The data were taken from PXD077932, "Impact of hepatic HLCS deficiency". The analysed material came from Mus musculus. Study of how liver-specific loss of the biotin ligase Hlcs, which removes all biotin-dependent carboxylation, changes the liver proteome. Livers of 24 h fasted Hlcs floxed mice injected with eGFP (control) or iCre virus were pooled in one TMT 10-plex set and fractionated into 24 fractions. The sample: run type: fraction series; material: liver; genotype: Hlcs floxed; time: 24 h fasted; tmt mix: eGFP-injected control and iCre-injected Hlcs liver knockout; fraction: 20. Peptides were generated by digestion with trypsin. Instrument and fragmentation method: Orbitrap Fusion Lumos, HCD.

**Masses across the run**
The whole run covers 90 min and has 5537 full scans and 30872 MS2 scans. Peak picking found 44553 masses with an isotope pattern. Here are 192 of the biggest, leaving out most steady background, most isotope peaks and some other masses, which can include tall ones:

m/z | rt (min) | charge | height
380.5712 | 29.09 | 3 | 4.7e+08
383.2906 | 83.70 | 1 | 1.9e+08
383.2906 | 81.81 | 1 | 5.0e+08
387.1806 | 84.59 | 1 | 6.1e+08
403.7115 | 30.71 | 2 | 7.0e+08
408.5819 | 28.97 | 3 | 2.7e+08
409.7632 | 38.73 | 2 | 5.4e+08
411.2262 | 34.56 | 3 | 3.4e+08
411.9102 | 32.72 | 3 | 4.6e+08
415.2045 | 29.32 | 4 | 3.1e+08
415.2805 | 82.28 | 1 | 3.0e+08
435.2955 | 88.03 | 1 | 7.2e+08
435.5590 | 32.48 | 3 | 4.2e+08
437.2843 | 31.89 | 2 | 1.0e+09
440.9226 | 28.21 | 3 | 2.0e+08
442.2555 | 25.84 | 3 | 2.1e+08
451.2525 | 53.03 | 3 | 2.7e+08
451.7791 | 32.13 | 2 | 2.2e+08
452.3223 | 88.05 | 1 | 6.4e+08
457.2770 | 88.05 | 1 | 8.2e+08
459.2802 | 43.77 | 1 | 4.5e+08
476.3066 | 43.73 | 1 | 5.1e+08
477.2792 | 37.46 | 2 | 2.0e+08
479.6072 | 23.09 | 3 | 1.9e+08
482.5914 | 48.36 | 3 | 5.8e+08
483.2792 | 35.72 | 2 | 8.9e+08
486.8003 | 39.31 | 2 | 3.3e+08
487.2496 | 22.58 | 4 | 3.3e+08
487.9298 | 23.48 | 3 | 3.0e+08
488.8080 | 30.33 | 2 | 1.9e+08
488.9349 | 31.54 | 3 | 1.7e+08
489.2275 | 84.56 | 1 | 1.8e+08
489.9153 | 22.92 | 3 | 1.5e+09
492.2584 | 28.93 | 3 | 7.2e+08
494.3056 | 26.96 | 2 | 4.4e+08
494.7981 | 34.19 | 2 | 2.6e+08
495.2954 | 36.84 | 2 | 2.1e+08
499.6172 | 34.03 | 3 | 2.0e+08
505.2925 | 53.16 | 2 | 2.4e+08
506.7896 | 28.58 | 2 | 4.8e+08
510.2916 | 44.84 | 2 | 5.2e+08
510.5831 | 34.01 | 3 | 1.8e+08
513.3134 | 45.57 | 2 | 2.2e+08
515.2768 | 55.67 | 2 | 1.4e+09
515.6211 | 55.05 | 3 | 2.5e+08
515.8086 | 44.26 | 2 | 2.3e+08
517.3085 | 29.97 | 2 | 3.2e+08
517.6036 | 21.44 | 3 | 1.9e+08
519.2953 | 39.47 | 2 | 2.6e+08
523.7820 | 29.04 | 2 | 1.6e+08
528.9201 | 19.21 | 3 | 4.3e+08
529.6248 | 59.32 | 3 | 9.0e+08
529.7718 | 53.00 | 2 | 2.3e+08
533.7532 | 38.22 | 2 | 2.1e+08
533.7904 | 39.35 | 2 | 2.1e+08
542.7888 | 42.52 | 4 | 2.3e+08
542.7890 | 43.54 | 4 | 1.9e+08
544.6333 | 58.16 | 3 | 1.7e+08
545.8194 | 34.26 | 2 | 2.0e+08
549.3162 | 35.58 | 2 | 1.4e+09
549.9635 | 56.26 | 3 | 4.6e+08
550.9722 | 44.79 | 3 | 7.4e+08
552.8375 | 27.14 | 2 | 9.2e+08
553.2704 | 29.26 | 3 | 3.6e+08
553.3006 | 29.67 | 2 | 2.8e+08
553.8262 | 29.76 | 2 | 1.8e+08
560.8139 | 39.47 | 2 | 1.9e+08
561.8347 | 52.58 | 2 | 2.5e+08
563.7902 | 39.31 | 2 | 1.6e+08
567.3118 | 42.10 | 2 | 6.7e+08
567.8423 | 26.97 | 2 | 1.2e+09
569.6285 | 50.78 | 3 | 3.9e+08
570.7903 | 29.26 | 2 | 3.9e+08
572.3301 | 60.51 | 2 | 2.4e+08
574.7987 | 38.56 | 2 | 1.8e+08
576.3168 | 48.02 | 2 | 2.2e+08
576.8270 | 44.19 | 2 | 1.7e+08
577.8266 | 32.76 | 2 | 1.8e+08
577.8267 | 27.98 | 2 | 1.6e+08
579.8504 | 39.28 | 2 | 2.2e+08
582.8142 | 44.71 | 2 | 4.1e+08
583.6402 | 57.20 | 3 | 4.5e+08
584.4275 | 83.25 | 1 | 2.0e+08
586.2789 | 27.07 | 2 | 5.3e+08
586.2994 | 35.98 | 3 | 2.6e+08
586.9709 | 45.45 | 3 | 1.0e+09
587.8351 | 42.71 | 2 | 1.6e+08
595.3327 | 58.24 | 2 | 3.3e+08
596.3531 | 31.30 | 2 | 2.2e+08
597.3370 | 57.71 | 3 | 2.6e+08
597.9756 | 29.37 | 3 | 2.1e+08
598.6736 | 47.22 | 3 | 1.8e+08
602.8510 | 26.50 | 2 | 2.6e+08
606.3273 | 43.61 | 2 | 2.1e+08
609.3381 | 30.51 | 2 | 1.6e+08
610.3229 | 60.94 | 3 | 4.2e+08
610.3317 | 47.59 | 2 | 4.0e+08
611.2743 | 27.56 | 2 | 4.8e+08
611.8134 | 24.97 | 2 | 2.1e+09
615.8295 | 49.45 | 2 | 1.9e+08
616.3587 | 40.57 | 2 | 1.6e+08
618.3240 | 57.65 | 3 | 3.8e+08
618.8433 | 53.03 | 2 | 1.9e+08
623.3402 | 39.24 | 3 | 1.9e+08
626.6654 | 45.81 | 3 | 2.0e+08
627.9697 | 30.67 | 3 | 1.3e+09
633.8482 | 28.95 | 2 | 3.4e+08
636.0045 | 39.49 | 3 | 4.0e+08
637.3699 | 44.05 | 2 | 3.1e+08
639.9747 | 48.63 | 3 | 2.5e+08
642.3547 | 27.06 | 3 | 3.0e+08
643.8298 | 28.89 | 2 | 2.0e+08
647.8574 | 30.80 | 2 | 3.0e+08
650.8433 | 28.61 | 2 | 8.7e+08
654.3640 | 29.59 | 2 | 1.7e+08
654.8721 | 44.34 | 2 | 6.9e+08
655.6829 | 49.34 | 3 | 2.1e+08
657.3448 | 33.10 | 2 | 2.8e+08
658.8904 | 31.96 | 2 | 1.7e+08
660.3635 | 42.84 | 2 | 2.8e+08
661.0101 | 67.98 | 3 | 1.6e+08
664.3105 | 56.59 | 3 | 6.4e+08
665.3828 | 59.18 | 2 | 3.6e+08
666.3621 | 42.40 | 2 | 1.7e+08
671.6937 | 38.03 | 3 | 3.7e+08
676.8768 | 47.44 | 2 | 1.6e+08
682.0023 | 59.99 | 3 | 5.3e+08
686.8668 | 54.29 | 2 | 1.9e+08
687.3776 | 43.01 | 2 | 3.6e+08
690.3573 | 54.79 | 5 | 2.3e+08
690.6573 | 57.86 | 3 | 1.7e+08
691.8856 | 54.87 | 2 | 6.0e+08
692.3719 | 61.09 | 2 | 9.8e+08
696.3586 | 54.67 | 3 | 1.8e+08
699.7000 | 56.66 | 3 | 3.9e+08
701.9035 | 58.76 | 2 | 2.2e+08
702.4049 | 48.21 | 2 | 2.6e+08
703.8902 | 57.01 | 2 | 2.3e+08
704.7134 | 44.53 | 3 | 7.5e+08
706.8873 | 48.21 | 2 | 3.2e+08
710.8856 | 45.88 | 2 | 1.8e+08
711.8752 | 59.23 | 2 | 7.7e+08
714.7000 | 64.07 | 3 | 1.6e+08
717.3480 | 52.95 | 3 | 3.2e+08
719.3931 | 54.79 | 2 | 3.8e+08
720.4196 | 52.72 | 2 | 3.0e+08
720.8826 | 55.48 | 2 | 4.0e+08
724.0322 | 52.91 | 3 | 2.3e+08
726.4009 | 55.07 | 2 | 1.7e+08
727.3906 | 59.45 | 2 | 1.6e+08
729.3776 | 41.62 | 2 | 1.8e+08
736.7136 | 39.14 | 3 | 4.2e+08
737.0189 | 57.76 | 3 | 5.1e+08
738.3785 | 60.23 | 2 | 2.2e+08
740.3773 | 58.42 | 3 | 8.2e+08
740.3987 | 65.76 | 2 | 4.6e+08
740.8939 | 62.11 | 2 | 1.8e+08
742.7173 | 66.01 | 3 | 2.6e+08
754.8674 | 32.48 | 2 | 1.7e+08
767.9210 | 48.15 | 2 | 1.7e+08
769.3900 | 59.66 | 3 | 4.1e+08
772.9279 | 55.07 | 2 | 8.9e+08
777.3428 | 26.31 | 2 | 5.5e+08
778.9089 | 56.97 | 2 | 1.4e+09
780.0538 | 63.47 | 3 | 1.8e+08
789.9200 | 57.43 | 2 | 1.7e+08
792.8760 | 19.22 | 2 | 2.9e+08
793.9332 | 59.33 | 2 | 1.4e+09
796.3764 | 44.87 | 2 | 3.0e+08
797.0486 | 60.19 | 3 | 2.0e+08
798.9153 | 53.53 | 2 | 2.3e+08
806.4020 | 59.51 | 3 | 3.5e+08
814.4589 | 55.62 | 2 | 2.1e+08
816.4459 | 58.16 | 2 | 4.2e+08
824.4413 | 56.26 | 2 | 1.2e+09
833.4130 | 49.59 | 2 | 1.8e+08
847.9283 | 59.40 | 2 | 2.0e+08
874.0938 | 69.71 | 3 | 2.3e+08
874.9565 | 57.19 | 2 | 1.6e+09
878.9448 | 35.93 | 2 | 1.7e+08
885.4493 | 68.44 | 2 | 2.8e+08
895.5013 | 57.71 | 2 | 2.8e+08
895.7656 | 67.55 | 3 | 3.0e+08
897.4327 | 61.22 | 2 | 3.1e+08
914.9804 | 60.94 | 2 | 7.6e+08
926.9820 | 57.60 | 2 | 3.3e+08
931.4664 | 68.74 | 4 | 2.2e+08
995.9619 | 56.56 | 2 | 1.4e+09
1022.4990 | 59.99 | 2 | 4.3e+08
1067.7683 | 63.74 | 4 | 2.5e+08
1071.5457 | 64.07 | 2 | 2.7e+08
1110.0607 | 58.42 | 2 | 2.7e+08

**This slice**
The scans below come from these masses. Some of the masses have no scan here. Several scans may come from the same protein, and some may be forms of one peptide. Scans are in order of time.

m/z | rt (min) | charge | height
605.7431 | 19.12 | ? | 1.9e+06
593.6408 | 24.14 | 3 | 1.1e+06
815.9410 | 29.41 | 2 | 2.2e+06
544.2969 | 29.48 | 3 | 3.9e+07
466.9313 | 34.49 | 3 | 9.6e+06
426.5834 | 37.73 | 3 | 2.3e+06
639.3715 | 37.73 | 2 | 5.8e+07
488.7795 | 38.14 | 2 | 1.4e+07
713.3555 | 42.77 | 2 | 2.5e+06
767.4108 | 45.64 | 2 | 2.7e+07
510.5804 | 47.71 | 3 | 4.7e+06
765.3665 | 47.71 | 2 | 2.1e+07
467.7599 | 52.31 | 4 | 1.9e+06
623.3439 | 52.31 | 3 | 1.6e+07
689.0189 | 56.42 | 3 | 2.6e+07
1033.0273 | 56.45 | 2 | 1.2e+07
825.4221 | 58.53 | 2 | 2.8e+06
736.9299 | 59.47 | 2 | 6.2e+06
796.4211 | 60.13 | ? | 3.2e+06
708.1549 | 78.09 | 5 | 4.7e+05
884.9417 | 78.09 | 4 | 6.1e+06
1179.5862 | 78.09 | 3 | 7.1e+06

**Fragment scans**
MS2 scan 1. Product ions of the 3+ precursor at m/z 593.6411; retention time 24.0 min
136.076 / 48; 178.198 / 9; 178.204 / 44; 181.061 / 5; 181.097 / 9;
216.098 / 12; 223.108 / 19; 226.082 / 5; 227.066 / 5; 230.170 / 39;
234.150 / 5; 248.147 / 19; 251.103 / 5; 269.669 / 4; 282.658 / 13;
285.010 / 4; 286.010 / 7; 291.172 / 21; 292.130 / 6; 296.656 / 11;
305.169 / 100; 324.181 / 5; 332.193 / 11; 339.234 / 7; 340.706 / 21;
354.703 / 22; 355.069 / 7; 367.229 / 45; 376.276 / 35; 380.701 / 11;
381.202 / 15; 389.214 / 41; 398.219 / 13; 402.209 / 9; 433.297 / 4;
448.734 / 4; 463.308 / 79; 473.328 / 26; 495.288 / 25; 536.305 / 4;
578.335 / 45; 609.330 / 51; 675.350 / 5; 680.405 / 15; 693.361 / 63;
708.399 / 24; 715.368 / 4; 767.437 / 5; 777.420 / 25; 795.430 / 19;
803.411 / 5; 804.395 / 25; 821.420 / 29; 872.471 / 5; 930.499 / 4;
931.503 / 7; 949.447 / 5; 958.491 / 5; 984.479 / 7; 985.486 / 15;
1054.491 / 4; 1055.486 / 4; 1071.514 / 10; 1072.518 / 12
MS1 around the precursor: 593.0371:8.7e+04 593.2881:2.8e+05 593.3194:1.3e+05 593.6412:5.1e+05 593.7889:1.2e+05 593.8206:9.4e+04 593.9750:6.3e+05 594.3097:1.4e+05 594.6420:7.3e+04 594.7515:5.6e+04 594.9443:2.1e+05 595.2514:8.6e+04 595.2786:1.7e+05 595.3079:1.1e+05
Annotated peaks:
y1 376.276
y2 463.308
y3 578.335
y4 693.361
y5 821.420
y6 984.479
y7 1071.514
b1 367.229
b2 495.288
b2++ 248.147
b3 609.330
b3++ 305.169
b4 708.399
b4++ 354.703
b5 795.430
b5++ 398.219
b6 958.491
y4-H2O 675.350
y5-H2O 803.411
y5-NH3 804.395
y5-H2O++ 402.209
y7-NH3 1054.491
b3-NH3++ 296.656
b5-H2O 777.420
b5-H2O++ 389.214
a1 339.234
a4 680.405
a5 767.437
a6 930.499
int. SY-CO 223.108
int. SY 251.103
int. YQ 292.130
Y immonium 136.076
cleaved tag 230.170
y7-NH3 isotope 1055.486
y7 isotope 1072.518
Call: (+229.16)-HQNVSYQDDSK(+229.16)
Certainty: 0.99

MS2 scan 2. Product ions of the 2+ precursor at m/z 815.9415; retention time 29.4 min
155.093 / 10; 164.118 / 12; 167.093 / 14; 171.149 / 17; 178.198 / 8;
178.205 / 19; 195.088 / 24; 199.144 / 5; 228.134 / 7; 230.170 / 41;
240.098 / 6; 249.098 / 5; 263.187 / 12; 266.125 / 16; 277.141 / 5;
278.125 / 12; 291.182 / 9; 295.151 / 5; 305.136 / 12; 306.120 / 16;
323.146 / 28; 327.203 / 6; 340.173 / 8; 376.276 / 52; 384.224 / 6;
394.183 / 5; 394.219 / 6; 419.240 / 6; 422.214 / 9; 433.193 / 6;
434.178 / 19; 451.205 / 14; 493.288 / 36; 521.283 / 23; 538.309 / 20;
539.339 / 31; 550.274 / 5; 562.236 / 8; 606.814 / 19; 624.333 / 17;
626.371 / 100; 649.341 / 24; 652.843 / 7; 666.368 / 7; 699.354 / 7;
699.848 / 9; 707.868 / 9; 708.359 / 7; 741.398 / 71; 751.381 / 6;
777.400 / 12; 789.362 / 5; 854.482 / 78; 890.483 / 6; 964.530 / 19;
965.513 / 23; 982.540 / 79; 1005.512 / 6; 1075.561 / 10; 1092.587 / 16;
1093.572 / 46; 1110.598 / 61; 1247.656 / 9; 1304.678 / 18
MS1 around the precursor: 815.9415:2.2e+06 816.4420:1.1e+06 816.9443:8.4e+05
Annotated peaks:
y1 376.276
y2 539.339
y3 626.371
y4 741.398
y5 854.482
y6 982.540
y7 1110.598
y8 1247.656
y8++ 624.333
y9 1304.678
y9++ 652.843
b2 199.144
b3 327.203
b4 384.224
b5 521.283
b6 649.341
b7 777.400
b8 890.483
b9 1005.512
y6-H2O 964.530
y6-NH3 965.513
y7-H2O 1092.587
y7-NH3 1093.572
y10-H2O++ 707.868
y10-NH3++ 708.359
a2 171.149
a5 493.288
int. GH-CO 167.093
int. GH 195.088
int. VQ 228.134
int. HQ 266.125
int. QGH 323.146
int. HQQ 394.183
int. VQGH 422.214
int. QGHQ 451.205
cleaved tag 230.170
Call: VVQGHQQLDSYK(+229.16)
Certainty: 0.99

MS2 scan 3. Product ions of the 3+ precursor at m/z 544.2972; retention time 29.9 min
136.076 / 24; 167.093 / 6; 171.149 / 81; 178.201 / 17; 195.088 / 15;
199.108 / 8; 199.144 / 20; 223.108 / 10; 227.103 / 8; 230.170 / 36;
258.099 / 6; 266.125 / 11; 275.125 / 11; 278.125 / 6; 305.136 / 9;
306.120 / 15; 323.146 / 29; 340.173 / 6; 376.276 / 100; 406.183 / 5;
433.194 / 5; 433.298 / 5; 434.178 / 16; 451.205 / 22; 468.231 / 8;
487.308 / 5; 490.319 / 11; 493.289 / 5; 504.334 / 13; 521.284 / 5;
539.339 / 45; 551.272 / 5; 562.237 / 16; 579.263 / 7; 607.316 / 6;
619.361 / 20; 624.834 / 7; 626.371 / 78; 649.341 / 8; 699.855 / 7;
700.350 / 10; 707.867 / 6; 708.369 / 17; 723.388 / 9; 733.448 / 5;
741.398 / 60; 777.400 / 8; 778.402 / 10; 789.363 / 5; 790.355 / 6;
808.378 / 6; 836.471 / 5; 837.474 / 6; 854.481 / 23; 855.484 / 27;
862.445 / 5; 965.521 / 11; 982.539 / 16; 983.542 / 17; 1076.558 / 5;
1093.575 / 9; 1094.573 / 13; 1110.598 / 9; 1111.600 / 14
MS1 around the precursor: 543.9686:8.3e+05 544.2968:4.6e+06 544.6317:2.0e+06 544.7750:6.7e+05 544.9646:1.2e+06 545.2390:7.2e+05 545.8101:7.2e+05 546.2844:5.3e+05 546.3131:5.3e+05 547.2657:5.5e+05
Same neutral mass as scan 2, at another charge and at about the same time. The peaks in common include scan 2's b7, y1, y2, y3, y4, y5, y6 and y7.
Annotated peaks:
y1 376.276
y2 539.339
y3 626.371
y4 741.398
y5 854.481
y6 982.539
y7 1110.598
b2 199.144
b5 521.284
b6 649.341
b7 777.400
y4-H2O 723.388
y5-H2O 836.471
y6-NH3 965.521
y7-NH3 1093.575
y10-H2O++ 707.867
a2 171.149
a5 493.289
int. GH-CO 167.093
int. GH 195.088
int. HQ 266.125
int. QGH 323.146
int. QGHQ 451.205
Y immonium 136.076
cleaved tag 230.170
y5-H2O isotope 837.474
y6 isotope 983.542
Call: VVQGHQQLDSYK(+229.16)
Certainty: 0.99

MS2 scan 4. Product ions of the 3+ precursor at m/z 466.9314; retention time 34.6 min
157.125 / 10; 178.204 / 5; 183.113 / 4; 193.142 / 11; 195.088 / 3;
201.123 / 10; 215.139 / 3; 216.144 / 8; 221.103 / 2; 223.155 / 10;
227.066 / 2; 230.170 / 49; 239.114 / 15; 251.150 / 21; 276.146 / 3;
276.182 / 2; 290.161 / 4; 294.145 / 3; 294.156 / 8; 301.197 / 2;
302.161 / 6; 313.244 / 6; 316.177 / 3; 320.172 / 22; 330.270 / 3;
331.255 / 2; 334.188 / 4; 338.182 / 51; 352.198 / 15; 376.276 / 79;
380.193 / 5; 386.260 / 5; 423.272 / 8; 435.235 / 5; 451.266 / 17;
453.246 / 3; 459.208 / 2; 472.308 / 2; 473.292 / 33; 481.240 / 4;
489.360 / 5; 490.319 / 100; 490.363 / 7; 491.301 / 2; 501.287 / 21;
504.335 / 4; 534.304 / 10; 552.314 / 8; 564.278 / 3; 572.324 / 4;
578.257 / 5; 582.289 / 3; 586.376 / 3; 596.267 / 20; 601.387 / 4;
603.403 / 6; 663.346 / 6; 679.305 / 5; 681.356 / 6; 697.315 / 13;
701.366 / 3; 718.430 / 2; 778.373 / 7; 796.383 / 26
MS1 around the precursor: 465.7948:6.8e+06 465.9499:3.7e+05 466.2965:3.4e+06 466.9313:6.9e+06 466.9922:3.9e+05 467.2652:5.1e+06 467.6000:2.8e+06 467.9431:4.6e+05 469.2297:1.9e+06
Annotated peaks:
y1 376.276
y2 490.319
y3 603.403
y4 718.430
b2 201.123
b3 338.182
b4 451.266
b5 552.314
b6 681.356
b7 796.383
y2-H2O 472.308
y2-NH3 473.292
y3-NH3 586.376
b2-H2O 183.113
b3-H2O 320.172
b5-H2O 534.304
b6-H2O 663.346
b7-H2O 778.373
a4 423.272
int. LT 215.139
int. TH-H2O 221.103
int. HL-CO 223.155
int. TH 239.114
int. HL 251.150
int. THL-H2O 334.188
int. THL 352.198
int. THLT 453.246
int. LTED 459.208
int. HLTE 481.240
cleaved tag 230.170
Call: VTHLTEDLNK(+229.16)
Certainty: 0.99

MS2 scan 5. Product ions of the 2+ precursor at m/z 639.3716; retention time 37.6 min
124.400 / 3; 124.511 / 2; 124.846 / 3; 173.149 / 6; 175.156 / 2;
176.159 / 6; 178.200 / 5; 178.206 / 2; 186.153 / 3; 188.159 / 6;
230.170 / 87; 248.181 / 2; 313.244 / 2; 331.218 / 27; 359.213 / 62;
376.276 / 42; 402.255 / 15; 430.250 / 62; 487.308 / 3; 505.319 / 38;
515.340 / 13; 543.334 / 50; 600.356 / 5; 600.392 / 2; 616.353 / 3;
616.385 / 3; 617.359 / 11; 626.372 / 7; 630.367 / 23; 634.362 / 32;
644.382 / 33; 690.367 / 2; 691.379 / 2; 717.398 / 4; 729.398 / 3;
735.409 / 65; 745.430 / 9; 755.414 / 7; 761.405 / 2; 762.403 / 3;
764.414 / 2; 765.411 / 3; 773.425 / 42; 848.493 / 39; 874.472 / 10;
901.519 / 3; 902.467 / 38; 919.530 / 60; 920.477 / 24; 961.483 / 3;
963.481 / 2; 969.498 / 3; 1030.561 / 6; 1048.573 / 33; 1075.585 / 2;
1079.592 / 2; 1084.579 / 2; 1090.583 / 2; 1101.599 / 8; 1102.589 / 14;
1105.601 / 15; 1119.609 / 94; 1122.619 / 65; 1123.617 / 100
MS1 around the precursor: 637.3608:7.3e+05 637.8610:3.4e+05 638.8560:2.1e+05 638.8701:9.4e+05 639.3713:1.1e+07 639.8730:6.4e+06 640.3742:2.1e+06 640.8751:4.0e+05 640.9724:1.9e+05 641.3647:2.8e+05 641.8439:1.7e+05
Annotated peaks:
y1 376.276
y2 505.319
y3 634.362
y4 735.409
y5 848.493
y6 919.530
b1 359.213
b2 430.250
b3 543.334
b4 644.382
b5 773.425
b6 902.467
y2-H2O 487.308
y3-H2O 616.353
y4-H2O 717.398
y6-H2O 901.519
b4-H2O 626.372
b5-H2O 755.414
a1 331.218
a2 402.255
a3 515.340
a4 616.385
a5 745.430
a6 874.472
precursor-H2O++ 630.367
cleaved tag 230.170
Call: (+229.16)-EALTEEK(+229.16)
Certainty: 0.99

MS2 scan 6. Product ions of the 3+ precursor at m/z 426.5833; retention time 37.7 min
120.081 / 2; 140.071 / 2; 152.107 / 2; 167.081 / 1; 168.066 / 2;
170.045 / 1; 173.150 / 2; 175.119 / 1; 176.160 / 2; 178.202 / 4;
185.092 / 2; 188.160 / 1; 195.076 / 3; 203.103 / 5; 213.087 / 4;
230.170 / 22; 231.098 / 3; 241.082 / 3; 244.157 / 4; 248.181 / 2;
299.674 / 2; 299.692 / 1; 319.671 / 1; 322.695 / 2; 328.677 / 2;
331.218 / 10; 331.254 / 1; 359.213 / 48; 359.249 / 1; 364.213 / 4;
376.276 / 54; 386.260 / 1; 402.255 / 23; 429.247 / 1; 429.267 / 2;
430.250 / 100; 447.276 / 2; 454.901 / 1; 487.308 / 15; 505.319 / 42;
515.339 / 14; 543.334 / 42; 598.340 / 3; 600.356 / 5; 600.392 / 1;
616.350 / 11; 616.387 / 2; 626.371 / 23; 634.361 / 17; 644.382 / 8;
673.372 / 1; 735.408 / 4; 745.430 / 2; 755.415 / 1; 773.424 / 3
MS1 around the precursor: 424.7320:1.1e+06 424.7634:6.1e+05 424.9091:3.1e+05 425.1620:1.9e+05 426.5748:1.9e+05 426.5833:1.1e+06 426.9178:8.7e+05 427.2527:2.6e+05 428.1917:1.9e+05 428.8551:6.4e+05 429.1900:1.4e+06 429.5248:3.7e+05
Same neutral mass as scan 5, at another charge and at about the same time. The peaks in common include that scan's b2, b3, b4, b5, y1, y2, y3 and y4.
Annotated peaks:
y1 376.276
y2 505.319
y3 634.361
y4 735.408
b1 359.213
b2 430.250
b3 543.334
b4 644.382
b5 773.424
y1-NH3 359.249
y2-H2O 487.308
y2-H2O++ 244.157
y3-H2O 616.350
b4-H2O 626.371
b5-H2O 755.415
a1 331.218
a2 402.255
a3 515.339
a4 616.387
a5 745.430
int. TE-CO 203.103
int. TE-H2O 213.087
int. TE 231.098
cleaved tag 230.170
Call: (+229.16)-EALTEEK(+229.16)
Certainty: 0.99

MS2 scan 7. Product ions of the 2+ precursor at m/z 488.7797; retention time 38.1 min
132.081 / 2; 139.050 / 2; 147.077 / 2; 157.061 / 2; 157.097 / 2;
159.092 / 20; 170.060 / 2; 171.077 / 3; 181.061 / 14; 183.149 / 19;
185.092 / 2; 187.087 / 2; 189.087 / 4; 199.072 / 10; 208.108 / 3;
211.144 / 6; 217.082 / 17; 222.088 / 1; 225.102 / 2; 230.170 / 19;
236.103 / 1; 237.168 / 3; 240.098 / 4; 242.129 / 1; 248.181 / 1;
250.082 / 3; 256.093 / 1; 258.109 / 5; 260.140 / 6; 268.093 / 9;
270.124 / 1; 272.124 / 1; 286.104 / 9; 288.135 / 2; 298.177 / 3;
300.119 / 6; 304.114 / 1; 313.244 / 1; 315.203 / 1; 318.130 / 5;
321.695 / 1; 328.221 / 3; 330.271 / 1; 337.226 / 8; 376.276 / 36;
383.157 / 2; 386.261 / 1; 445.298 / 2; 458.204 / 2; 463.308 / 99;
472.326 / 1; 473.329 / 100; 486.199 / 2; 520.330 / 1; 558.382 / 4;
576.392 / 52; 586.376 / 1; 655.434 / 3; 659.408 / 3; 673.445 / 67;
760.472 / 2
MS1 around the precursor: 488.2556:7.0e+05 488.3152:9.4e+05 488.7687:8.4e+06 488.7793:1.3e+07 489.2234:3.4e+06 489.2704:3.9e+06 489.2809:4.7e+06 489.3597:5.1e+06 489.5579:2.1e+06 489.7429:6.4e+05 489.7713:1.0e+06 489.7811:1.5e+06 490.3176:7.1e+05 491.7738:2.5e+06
Annotated peaks:
y1 376.276
y2 463.308
y3 576.392
y4 673.445
y4++ 337.226
y5 760.472
b2 217.082
b3 304.114
y2-H2O 445.298
y3-H2O 558.382
y4-H2O 655.434
y4-H2O++ 328.221
b2-H2O 199.072
b3-H2O 286.104
b4-H2O 383.157
a2 189.087
int. SP-CO 157.097
int. PL-CO 183.149
int. SP 185.092
int. PL 211.144
int. SSP 272.124
int. SPL 298.177
cleaved tag 230.170
Call: (+42.01)-SSSPLSK(+229.16)
Certainty: 0.99

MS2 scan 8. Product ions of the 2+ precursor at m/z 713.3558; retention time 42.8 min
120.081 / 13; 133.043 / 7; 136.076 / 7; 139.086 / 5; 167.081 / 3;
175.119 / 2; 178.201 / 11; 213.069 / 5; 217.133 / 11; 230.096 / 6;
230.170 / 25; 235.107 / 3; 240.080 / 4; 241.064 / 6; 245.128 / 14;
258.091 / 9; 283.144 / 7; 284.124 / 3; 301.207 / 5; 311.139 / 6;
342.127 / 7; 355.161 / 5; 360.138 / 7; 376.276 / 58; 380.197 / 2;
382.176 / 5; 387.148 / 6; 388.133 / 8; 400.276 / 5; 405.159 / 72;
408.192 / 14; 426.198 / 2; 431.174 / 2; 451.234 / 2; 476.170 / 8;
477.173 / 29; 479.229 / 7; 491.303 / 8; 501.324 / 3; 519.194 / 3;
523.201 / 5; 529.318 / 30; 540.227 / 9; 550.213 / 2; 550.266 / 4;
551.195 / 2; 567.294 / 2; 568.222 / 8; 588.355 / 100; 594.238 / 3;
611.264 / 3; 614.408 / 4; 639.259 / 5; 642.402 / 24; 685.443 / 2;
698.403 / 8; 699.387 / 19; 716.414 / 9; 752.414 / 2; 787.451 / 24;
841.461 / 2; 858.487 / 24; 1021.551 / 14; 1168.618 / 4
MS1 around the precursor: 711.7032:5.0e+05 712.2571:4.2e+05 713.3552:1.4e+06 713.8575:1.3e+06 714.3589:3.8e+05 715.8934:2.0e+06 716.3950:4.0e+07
Annotated peaks:
y1 376.276
y2 491.303
y3 588.355
y4 716.414
y5 787.451
y6 858.487
y7 1021.551
y8 1168.618
b2 258.091
b3 405.159
b4 568.222
b5 639.259
y4-H2O 698.403
y4-NH3 699.387
y6-NH3 841.461
b2-H2O 240.080
b3-H2O 387.148
b4-H2O 550.213
a1 133.043
a2 230.096
a4 540.227
a5 611.264
int. PF-CO 217.133
int. YA 235.107
int. PF 245.128
int. FY-CO 283.144
int. FY 311.139
int. FYA 382.176
int. PFY 408.192
int. PFYA 479.229
int. PFYAA 550.266
F immonium 120.081
Y immonium 136.076
cleaved tag 230.170
Call: C(+57.02)PFYAAQPDK(+229.16)
Certainty: 0.99

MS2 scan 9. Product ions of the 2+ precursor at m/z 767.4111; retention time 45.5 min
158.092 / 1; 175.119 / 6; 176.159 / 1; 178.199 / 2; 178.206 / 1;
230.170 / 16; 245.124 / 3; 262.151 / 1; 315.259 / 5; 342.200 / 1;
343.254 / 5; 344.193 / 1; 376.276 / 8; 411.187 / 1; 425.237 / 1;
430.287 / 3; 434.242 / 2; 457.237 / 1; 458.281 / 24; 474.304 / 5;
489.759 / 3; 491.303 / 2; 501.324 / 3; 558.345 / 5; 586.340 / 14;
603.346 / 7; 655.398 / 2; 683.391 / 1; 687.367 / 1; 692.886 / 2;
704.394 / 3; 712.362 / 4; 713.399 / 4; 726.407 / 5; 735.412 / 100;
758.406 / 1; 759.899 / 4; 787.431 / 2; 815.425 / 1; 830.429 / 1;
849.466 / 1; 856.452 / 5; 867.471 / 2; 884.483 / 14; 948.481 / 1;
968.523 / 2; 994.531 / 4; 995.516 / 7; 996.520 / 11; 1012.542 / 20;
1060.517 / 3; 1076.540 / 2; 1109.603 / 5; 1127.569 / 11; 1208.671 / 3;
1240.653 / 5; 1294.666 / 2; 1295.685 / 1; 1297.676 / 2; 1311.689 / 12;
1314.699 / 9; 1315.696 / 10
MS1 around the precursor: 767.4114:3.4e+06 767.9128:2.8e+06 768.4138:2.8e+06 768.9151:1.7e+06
Annotated peaks:
y1 175.119
y2 262.151
y4 474.304
y5 603.346
y6 704.394
y8 948.481
y9 1076.540
b1 343.254
b2 458.281
b3 586.340
b4 683.391
b5 830.429
b7 1060.517
y1-NH3 158.092
y2-NH3 245.124
y3-NH3 344.193
y6-NH3 687.367
y7-CH4SO 787.431
y8-CH4SO 884.483
y9-CH4SO 1012.542
y10-CH4SO 1127.569
b6-CH4SO 867.471
b7-CH4SO 996.520
b8-CH4SO 1109.603
b9-CH4SO 1208.671
a1 315.259
a2 430.287
a3 558.345
a4 655.398
precursor-CH4SO++ 735.412
precursor-H2O++ 758.406
int. EIV 342.200
cleaved tag 230.170
Call: (+229.16)-LDQPM(+15.99)TEIVSR
Certainty: 0.99

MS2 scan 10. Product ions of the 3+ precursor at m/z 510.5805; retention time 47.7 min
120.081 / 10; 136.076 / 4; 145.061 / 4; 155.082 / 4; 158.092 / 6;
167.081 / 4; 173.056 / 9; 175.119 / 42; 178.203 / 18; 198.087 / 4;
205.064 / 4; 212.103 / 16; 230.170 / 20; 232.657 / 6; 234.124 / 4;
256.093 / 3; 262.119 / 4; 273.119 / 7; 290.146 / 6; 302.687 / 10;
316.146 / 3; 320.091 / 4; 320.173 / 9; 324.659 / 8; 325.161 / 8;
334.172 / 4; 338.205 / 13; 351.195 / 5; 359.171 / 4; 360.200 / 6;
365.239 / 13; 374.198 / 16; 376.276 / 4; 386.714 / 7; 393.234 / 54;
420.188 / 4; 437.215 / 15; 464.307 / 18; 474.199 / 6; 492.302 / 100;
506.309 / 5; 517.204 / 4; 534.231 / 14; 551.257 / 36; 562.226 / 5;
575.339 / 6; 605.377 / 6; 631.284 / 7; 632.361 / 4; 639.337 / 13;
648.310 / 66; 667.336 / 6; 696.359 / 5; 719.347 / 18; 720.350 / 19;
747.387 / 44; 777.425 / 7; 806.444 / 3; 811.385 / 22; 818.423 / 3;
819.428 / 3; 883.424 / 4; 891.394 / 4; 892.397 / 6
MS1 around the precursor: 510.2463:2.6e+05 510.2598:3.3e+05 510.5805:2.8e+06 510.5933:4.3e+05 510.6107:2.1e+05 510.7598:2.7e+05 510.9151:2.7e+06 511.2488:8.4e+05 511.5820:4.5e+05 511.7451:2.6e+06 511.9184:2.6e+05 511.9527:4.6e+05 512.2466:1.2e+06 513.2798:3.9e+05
Annotated peaks:
y1 175.119
y2 290.146
y3 437.215
y4 551.257
y5 648.310
y5++ 324.659
y6 719.347
y8 891.394
b1 393.234
b2 492.302
b3 639.337
b4 696.359
b5 811.385
y1-NH3 158.092
y2-NH3 273.119
y3-NH3 420.188
y4-NH3 534.231
y5-NH3 631.284
y5-NH3++ 316.146
b3-CH4SO 575.339
b4-CH4SO 632.361
b5-CH4SO 747.387
b6-CH4SO 818.423
a1 365.239
a2 464.307
int. GD-CO 145.061
int. GD 173.056
int. M(+15.99)G 205.064
int. PN 212.103
int. NF-CO 234.124
int. NF 262.119
int. M(+15.99)GD 320.091
int. PNF 359.171
int. PNFD 474.199
F immonium 120.081
Y immonium 136.076
cleaved tag 230.170
b6-CH4SO isotope 819.428
Call: (+229.16)-YVM(+15.99)GDAPNFDR
Certainty: 0.99

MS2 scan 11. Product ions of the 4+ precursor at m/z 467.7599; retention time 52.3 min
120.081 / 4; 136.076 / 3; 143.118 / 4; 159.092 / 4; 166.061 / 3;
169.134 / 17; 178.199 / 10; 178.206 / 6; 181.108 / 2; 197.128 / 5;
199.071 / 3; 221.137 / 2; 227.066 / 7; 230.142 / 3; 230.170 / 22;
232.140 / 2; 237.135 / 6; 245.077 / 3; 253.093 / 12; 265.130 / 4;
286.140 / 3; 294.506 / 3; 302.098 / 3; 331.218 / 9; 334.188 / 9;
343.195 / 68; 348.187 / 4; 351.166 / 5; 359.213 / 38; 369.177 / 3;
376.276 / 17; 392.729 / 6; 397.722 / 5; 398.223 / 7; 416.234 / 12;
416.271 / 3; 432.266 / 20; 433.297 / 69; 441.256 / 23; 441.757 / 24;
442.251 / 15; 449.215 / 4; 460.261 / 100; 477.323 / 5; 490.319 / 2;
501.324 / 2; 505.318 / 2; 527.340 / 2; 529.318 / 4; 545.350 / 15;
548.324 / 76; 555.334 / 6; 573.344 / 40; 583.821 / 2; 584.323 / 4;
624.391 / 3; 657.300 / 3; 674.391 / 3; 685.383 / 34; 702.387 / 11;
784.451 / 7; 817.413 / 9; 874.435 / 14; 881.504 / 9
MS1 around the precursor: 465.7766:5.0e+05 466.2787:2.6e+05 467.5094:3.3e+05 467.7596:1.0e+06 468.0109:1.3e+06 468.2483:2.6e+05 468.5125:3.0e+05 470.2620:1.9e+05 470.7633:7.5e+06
Annotated peaks:
y1 376.276
y2 433.297
y3 548.324
y4 685.383
y4++ 343.195
y5 784.451
y5++ 392.729
y6 881.504
y6++ 441.256
y6+++ 294.506
y9++ 583.821
b1 359.213
b2 460.261
b3 573.344
b4 702.387
b5 817.413
b6 874.435
y2-NH3 416.271
y4-H2O++ 334.188
b2-H2O 442.251
b3-H2O 555.334
a1 331.218
a2 432.266
a3 545.350
a4 674.391
int. PV-CO 169.134
int. PV 197.128
int. ED-H2O 227.066
int. VH 237.135
int. ED 245.077
int. HD 253.093
int. DGL 286.140
int. EDG 302.098
int. PVHD 449.215
cleaved tag 230.170
y6++ isotope 441.757
Call: (+229.16)-ETLEDGLPVHDGK(+229.16)
Certainty: 0.99

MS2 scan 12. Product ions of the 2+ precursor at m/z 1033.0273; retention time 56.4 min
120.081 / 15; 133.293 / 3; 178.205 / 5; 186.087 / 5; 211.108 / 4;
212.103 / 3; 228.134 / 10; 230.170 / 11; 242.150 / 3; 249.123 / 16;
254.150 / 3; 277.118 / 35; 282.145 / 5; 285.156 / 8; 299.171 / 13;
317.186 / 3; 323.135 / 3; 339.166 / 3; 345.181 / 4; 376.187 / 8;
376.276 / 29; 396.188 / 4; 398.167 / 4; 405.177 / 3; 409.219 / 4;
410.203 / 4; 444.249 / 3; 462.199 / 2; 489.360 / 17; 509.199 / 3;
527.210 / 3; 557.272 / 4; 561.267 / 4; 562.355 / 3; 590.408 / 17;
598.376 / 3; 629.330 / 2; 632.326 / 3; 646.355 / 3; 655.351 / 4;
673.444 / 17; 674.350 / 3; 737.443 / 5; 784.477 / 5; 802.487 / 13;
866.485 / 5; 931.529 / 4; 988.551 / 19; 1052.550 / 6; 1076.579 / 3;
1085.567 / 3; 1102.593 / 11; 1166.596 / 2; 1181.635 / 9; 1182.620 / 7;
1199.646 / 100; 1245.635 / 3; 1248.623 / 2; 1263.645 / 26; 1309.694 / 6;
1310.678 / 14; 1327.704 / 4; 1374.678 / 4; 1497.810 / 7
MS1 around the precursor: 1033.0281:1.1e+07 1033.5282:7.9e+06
Annotated peaks:
y1 376.276
y2 489.360
y3 590.408
y4 737.443
y5 866.485
y7 1052.550
y8 1166.596
y9 1263.645
y9++ 632.326
b2 277.118
b3 376.187
b5 561.267
b6 674.350
y4-CH4SO 673.444
y5-CH4SO 802.487
y6-CH4SO 931.529
y7-CH4SO 988.551
y8-CH4SO 1102.593
y9-CH4SO 1199.646
y9-H2O 1245.635
y10-CH4SO 1327.704
y10-NH3 1374.678
y12-CH4SO 1497.810
a2 249.123
a6 646.355
int. VQG 285.156
int. QGL 299.171
int. PNGE 398.167
int. PNGEE 527.210
F immonium 120.081
cleaved tag 230.170
Call: FEVQGLQPNGEEM(+15.99)TLK(+229.16)
Certainty: 0.99

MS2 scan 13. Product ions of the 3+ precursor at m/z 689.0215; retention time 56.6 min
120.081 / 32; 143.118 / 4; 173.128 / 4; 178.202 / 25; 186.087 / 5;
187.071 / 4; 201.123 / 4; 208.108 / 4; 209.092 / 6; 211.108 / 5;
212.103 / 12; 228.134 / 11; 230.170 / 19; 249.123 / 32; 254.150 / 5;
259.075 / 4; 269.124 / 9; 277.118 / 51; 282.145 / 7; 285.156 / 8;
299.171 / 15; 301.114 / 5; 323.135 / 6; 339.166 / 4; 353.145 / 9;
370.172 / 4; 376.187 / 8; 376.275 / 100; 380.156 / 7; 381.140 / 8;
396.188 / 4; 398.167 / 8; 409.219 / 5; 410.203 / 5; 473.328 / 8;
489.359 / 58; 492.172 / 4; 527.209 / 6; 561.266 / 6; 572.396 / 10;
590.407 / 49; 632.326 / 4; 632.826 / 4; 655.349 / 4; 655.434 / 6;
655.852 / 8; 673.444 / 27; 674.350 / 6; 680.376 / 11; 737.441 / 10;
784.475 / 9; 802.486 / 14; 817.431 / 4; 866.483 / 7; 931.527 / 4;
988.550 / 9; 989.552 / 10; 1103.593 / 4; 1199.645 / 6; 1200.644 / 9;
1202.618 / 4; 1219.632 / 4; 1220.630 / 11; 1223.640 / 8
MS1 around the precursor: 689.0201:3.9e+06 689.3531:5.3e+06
Same neutral mass as scan 12, at another charge and at about the same time. The peaks in common include that scan's b5, b6, y1, y2, y3, y4, y5 and y9++.
Annotated peaks:
y1 376.275
y2 489.359
y3 590.407
y4 737.441
y5 866.483
y9++ 632.326
b2 277.118
b3 376.187
b5 561.266
b6 674.350
y3-H2O 572.396
y4-CH4SO 673.444
y5-CH4SO 802.486
y6-CH4SO 931.527
y7-CH4SO 988.550
y9-CH4SO 1199.645
a2 249.123
int. QG 186.087
int. GE 187.071
int. PN 212.103
int. VQ 228.134
int. PNG 269.124
int. VQG 285.156
int. QGL 299.171
int. NGE 301.114
int. PNGE 398.167
int. PNGEE 527.209
F immonium 120.081
cleaved tag 230.170
y9++ isotope 632.826
y7-CH4SO isotope 989.552
Call: FEVQGLQPNGEEM(+15.99)TLK(+229.16)
Certainty: 0.99

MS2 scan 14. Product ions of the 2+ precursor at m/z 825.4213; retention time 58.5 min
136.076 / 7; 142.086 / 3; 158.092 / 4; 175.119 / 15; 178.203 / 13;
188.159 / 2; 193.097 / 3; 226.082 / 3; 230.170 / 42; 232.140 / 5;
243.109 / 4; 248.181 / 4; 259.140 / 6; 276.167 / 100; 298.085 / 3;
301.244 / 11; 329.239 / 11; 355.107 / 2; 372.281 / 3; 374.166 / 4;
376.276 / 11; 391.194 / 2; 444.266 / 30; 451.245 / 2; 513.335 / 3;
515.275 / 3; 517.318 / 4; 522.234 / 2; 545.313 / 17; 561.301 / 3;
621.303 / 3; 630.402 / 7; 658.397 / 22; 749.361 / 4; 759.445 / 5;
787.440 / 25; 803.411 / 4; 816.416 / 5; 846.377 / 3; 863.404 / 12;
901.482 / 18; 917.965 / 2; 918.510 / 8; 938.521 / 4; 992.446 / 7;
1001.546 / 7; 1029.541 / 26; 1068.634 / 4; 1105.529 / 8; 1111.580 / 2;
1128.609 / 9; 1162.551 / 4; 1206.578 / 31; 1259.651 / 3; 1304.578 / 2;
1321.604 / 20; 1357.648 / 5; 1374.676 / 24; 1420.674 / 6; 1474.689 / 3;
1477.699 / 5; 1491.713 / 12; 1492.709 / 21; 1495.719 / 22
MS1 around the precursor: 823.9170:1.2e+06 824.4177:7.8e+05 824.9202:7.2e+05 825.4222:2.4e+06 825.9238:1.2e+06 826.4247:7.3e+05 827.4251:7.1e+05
Annotated peaks:
y1 175.119
y2 276.167
y3 391.194
y4 522.234
y5 621.303
y6 749.361
y7 863.404
y8 992.446
y9 1105.529
y10 1206.578
y11 1321.604
b1 329.239
b2 444.266
b3 545.313
b4 658.397
b5 787.440
b6 901.482
b7 1029.541
b8 1128.609
b9 1259.651
b10 1374.676
y1-NH3 158.092
y2-NH3 259.140
y3-NH3 374.166
y7-NH3 846.377
y11-NH3 1304.578
b8-NH3 1111.580
b10-NH3 1357.648
a1 301.244
a3 517.318
a4 630.402
a5 759.445
a7 1001.546
precursor-H2O++ 816.416
int. NQ 243.109
cleaved tag 230.170
Call: (+229.16)-VDTLENQVMDTR
Certainty: 0.99

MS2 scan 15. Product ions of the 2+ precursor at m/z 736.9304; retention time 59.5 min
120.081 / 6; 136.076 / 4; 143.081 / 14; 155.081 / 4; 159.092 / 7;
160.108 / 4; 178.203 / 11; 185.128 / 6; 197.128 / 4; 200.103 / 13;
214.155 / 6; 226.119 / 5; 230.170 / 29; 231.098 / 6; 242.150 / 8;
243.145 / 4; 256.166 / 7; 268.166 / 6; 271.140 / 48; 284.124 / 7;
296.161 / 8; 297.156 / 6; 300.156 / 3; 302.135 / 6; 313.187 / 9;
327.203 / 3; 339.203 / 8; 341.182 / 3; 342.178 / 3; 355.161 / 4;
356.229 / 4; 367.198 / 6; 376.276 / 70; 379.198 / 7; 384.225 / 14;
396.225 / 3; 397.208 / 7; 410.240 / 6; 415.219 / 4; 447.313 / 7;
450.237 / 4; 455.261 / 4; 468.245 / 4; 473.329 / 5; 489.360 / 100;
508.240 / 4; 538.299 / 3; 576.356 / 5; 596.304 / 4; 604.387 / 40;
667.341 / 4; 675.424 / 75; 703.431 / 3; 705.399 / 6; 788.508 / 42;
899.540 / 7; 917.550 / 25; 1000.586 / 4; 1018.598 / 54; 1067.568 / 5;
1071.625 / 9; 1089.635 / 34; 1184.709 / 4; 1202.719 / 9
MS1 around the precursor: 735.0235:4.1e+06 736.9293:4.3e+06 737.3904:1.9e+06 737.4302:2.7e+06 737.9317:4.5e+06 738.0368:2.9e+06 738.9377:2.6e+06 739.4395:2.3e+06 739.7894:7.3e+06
Annotated peaks:
y1 376.276
y2 489.360
y3 604.387
y4 675.424
y5 788.508
y6 917.550
y7 1018.598
y8 1089.635
y9 1202.719
b2 143.081
b3 271.140
b4 384.225
b5 455.261
y6-H2O 899.540
y7-H2O 1000.586
y8-H2O 1071.625
y9-H2O 1184.709
b4-NH3 367.198
b6-H2O 538.299
b7-H2O 667.341
a3 243.145
a4 356.229
int. LA 185.128
int. AQ 200.103
int. QL-CO 214.155
int. TE 231.098
int. QL 242.150
int. ATE-H2O 284.124
int. IAD 300.156
int. ATE 302.135
int. AQL 313.187
int. LATE 415.219
cleaved tag 230.170
Call: AAQLATEIADIK(+229.16)
Certainty: 0.99

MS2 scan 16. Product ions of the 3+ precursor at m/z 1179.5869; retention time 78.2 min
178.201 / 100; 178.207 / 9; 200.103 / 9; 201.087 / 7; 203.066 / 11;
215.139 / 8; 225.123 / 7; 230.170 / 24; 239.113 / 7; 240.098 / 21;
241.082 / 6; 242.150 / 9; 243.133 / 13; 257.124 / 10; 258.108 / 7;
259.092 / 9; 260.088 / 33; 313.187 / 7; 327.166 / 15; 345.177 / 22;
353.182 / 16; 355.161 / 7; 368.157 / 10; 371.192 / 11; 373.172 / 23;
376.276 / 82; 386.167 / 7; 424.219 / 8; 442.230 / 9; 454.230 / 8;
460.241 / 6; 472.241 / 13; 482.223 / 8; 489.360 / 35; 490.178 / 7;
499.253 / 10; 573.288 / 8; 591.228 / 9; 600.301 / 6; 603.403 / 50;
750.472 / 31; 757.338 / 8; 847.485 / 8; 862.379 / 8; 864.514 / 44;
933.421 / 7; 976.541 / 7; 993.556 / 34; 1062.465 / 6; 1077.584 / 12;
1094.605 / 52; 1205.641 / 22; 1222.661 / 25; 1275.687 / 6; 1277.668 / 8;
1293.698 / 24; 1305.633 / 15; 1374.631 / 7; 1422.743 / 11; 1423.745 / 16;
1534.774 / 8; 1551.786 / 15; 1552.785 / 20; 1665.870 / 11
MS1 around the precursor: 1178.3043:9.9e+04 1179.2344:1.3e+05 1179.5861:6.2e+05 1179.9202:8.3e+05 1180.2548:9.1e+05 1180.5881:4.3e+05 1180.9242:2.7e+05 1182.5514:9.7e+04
Annotated peaks:
y1 376.276
y2 489.360
y3 603.403
y4 750.472
y5 864.514
y6 993.556
y7 1094.605
y8 1222.661
y9 1293.698
y10 1422.743
y11 1551.786
b2 203.066
b3 260.088
b4 373.172
b5 472.241
b6 573.288
b9 862.379
b10 933.421
b11 1062.465
b14 1374.631
y5-NH3 847.485
y7-NH3 1077.584
y8-NH3 1205.641
y9-H2O 1275.687
b4-H2O 355.161
b5-H2O 454.230
b8-H2O 757.338
a4 345.177
int. QA 200.103
int. AE 201.087
int. EL-CO 215.139
int. EL-H2O 225.123
int. EQ-H2O 240.098
int. EE-H2O 241.082
int. LQ 242.150
int. EL 243.133
int. QQ 257.124
int. EQ 258.108
int. EE 259.092
int. LQA 313.187
int. ELQ-H2O 353.182
int. EQQ-H2O 368.157
int. ELQ 371.192
int. EQQ 386.167
int. AELQ 442.230
int. LEQQ 499.253
cleaved tag 230.170
y10 isotope 1423.745
y11 isotope 1552.785
Call: SDGLVTDSSAELQALEQQLEEAQTENFNIK(+229.16)
Certainty: 0.99

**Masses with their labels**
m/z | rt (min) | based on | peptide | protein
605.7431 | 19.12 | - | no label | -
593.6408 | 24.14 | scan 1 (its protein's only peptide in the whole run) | (+229.16)-HQNVSYQDDSK(+229.16) | Aasdhppt (rests on one peptide)
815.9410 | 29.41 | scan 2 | VVQGHQQLDSYK(+229.16) | Uba1
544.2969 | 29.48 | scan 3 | VVQGHQQLDSYK(+229.16) | Uba1
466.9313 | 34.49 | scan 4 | VTHLTEDLNK(+229.16) | Eea1
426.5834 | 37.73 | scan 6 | (+229.16)-EALTEEK(+229.16) | Uba1
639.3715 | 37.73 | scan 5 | (+229.16)-EALTEEK(+229.16) | Uba1
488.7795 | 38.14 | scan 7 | (+42.01)-SSSPLSK(+229.16) | Uba1
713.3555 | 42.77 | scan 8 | C(+57.02)PFYAAQPDK(+229.16) | Hmox2
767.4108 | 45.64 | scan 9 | (+229.16)-LDQPM(+15.99)TEIVSR | Uba1
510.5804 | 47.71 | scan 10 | (+229.16)-YVM(+15.99)GDAPNFDR | Gstm3
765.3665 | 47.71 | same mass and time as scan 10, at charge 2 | (+229.16)-YVM(+15.99)GDAPNFDR | Gstm3
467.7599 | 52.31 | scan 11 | (+229.16)-ETLEDGLPVHDGK(+229.16) | Hmox2
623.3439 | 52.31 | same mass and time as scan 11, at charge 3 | (+229.16)-ETLEDGLPVHDGK(+229.16) | Hmox2
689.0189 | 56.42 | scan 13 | FEVQGLQPNGEEM(+15.99)TLK(+229.16) | Uba1
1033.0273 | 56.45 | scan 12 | FEVQGLQPNGEEM(+15.99)TLK(+229.16) | Uba1
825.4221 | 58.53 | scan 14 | (+229.16)-VDTLENQVMDTR | Gstm3
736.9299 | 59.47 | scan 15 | AAQLATEIADIK(+229.16) | Eea1
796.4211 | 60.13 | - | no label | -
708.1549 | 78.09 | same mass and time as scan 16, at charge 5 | SDGLVTDSSAELQALEQQLEEAQTENFNIK(+229.16) | Eea1
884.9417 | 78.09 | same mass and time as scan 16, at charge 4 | SDGLVTDSSAELQALEQQLEEAQTENFNIK(+229.16) | Eea1
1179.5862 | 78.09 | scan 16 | SDGLVTDSSAELQALEQQLEEAQTENFNIK(+229.16) | Eea1

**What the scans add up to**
- Scans 2, 3, 5, 6, 7, 9, 12 and 13: 5 peptides of Ubiquitin-like modifier-activating enzyme 1 (Uba1, Q02053). These scans cover residues 2-8, 437-443, 912-923, 958-973 and 1011-1021 of its 1058 residues.
- Scans 4, 15 and 16: 3 peptides of Early endosome antigen 1 (Eea1, Q8BL66). These scans cover residues 126-155, 165-176 and 193-202 of its 1411 residues.
- Scans 8 and 11: 2 peptides of Heme oxygenase 2 (Hmox2, O70252). These scans cover residues 246-258 and 264-273 of its 315 residues.
- Scans 10 and 14: 2 peptides of Glutathione S-transferase Mu 3 (Gstm3, P19639). These scans cover residues 33-43 and 97-108 of its 218 residues.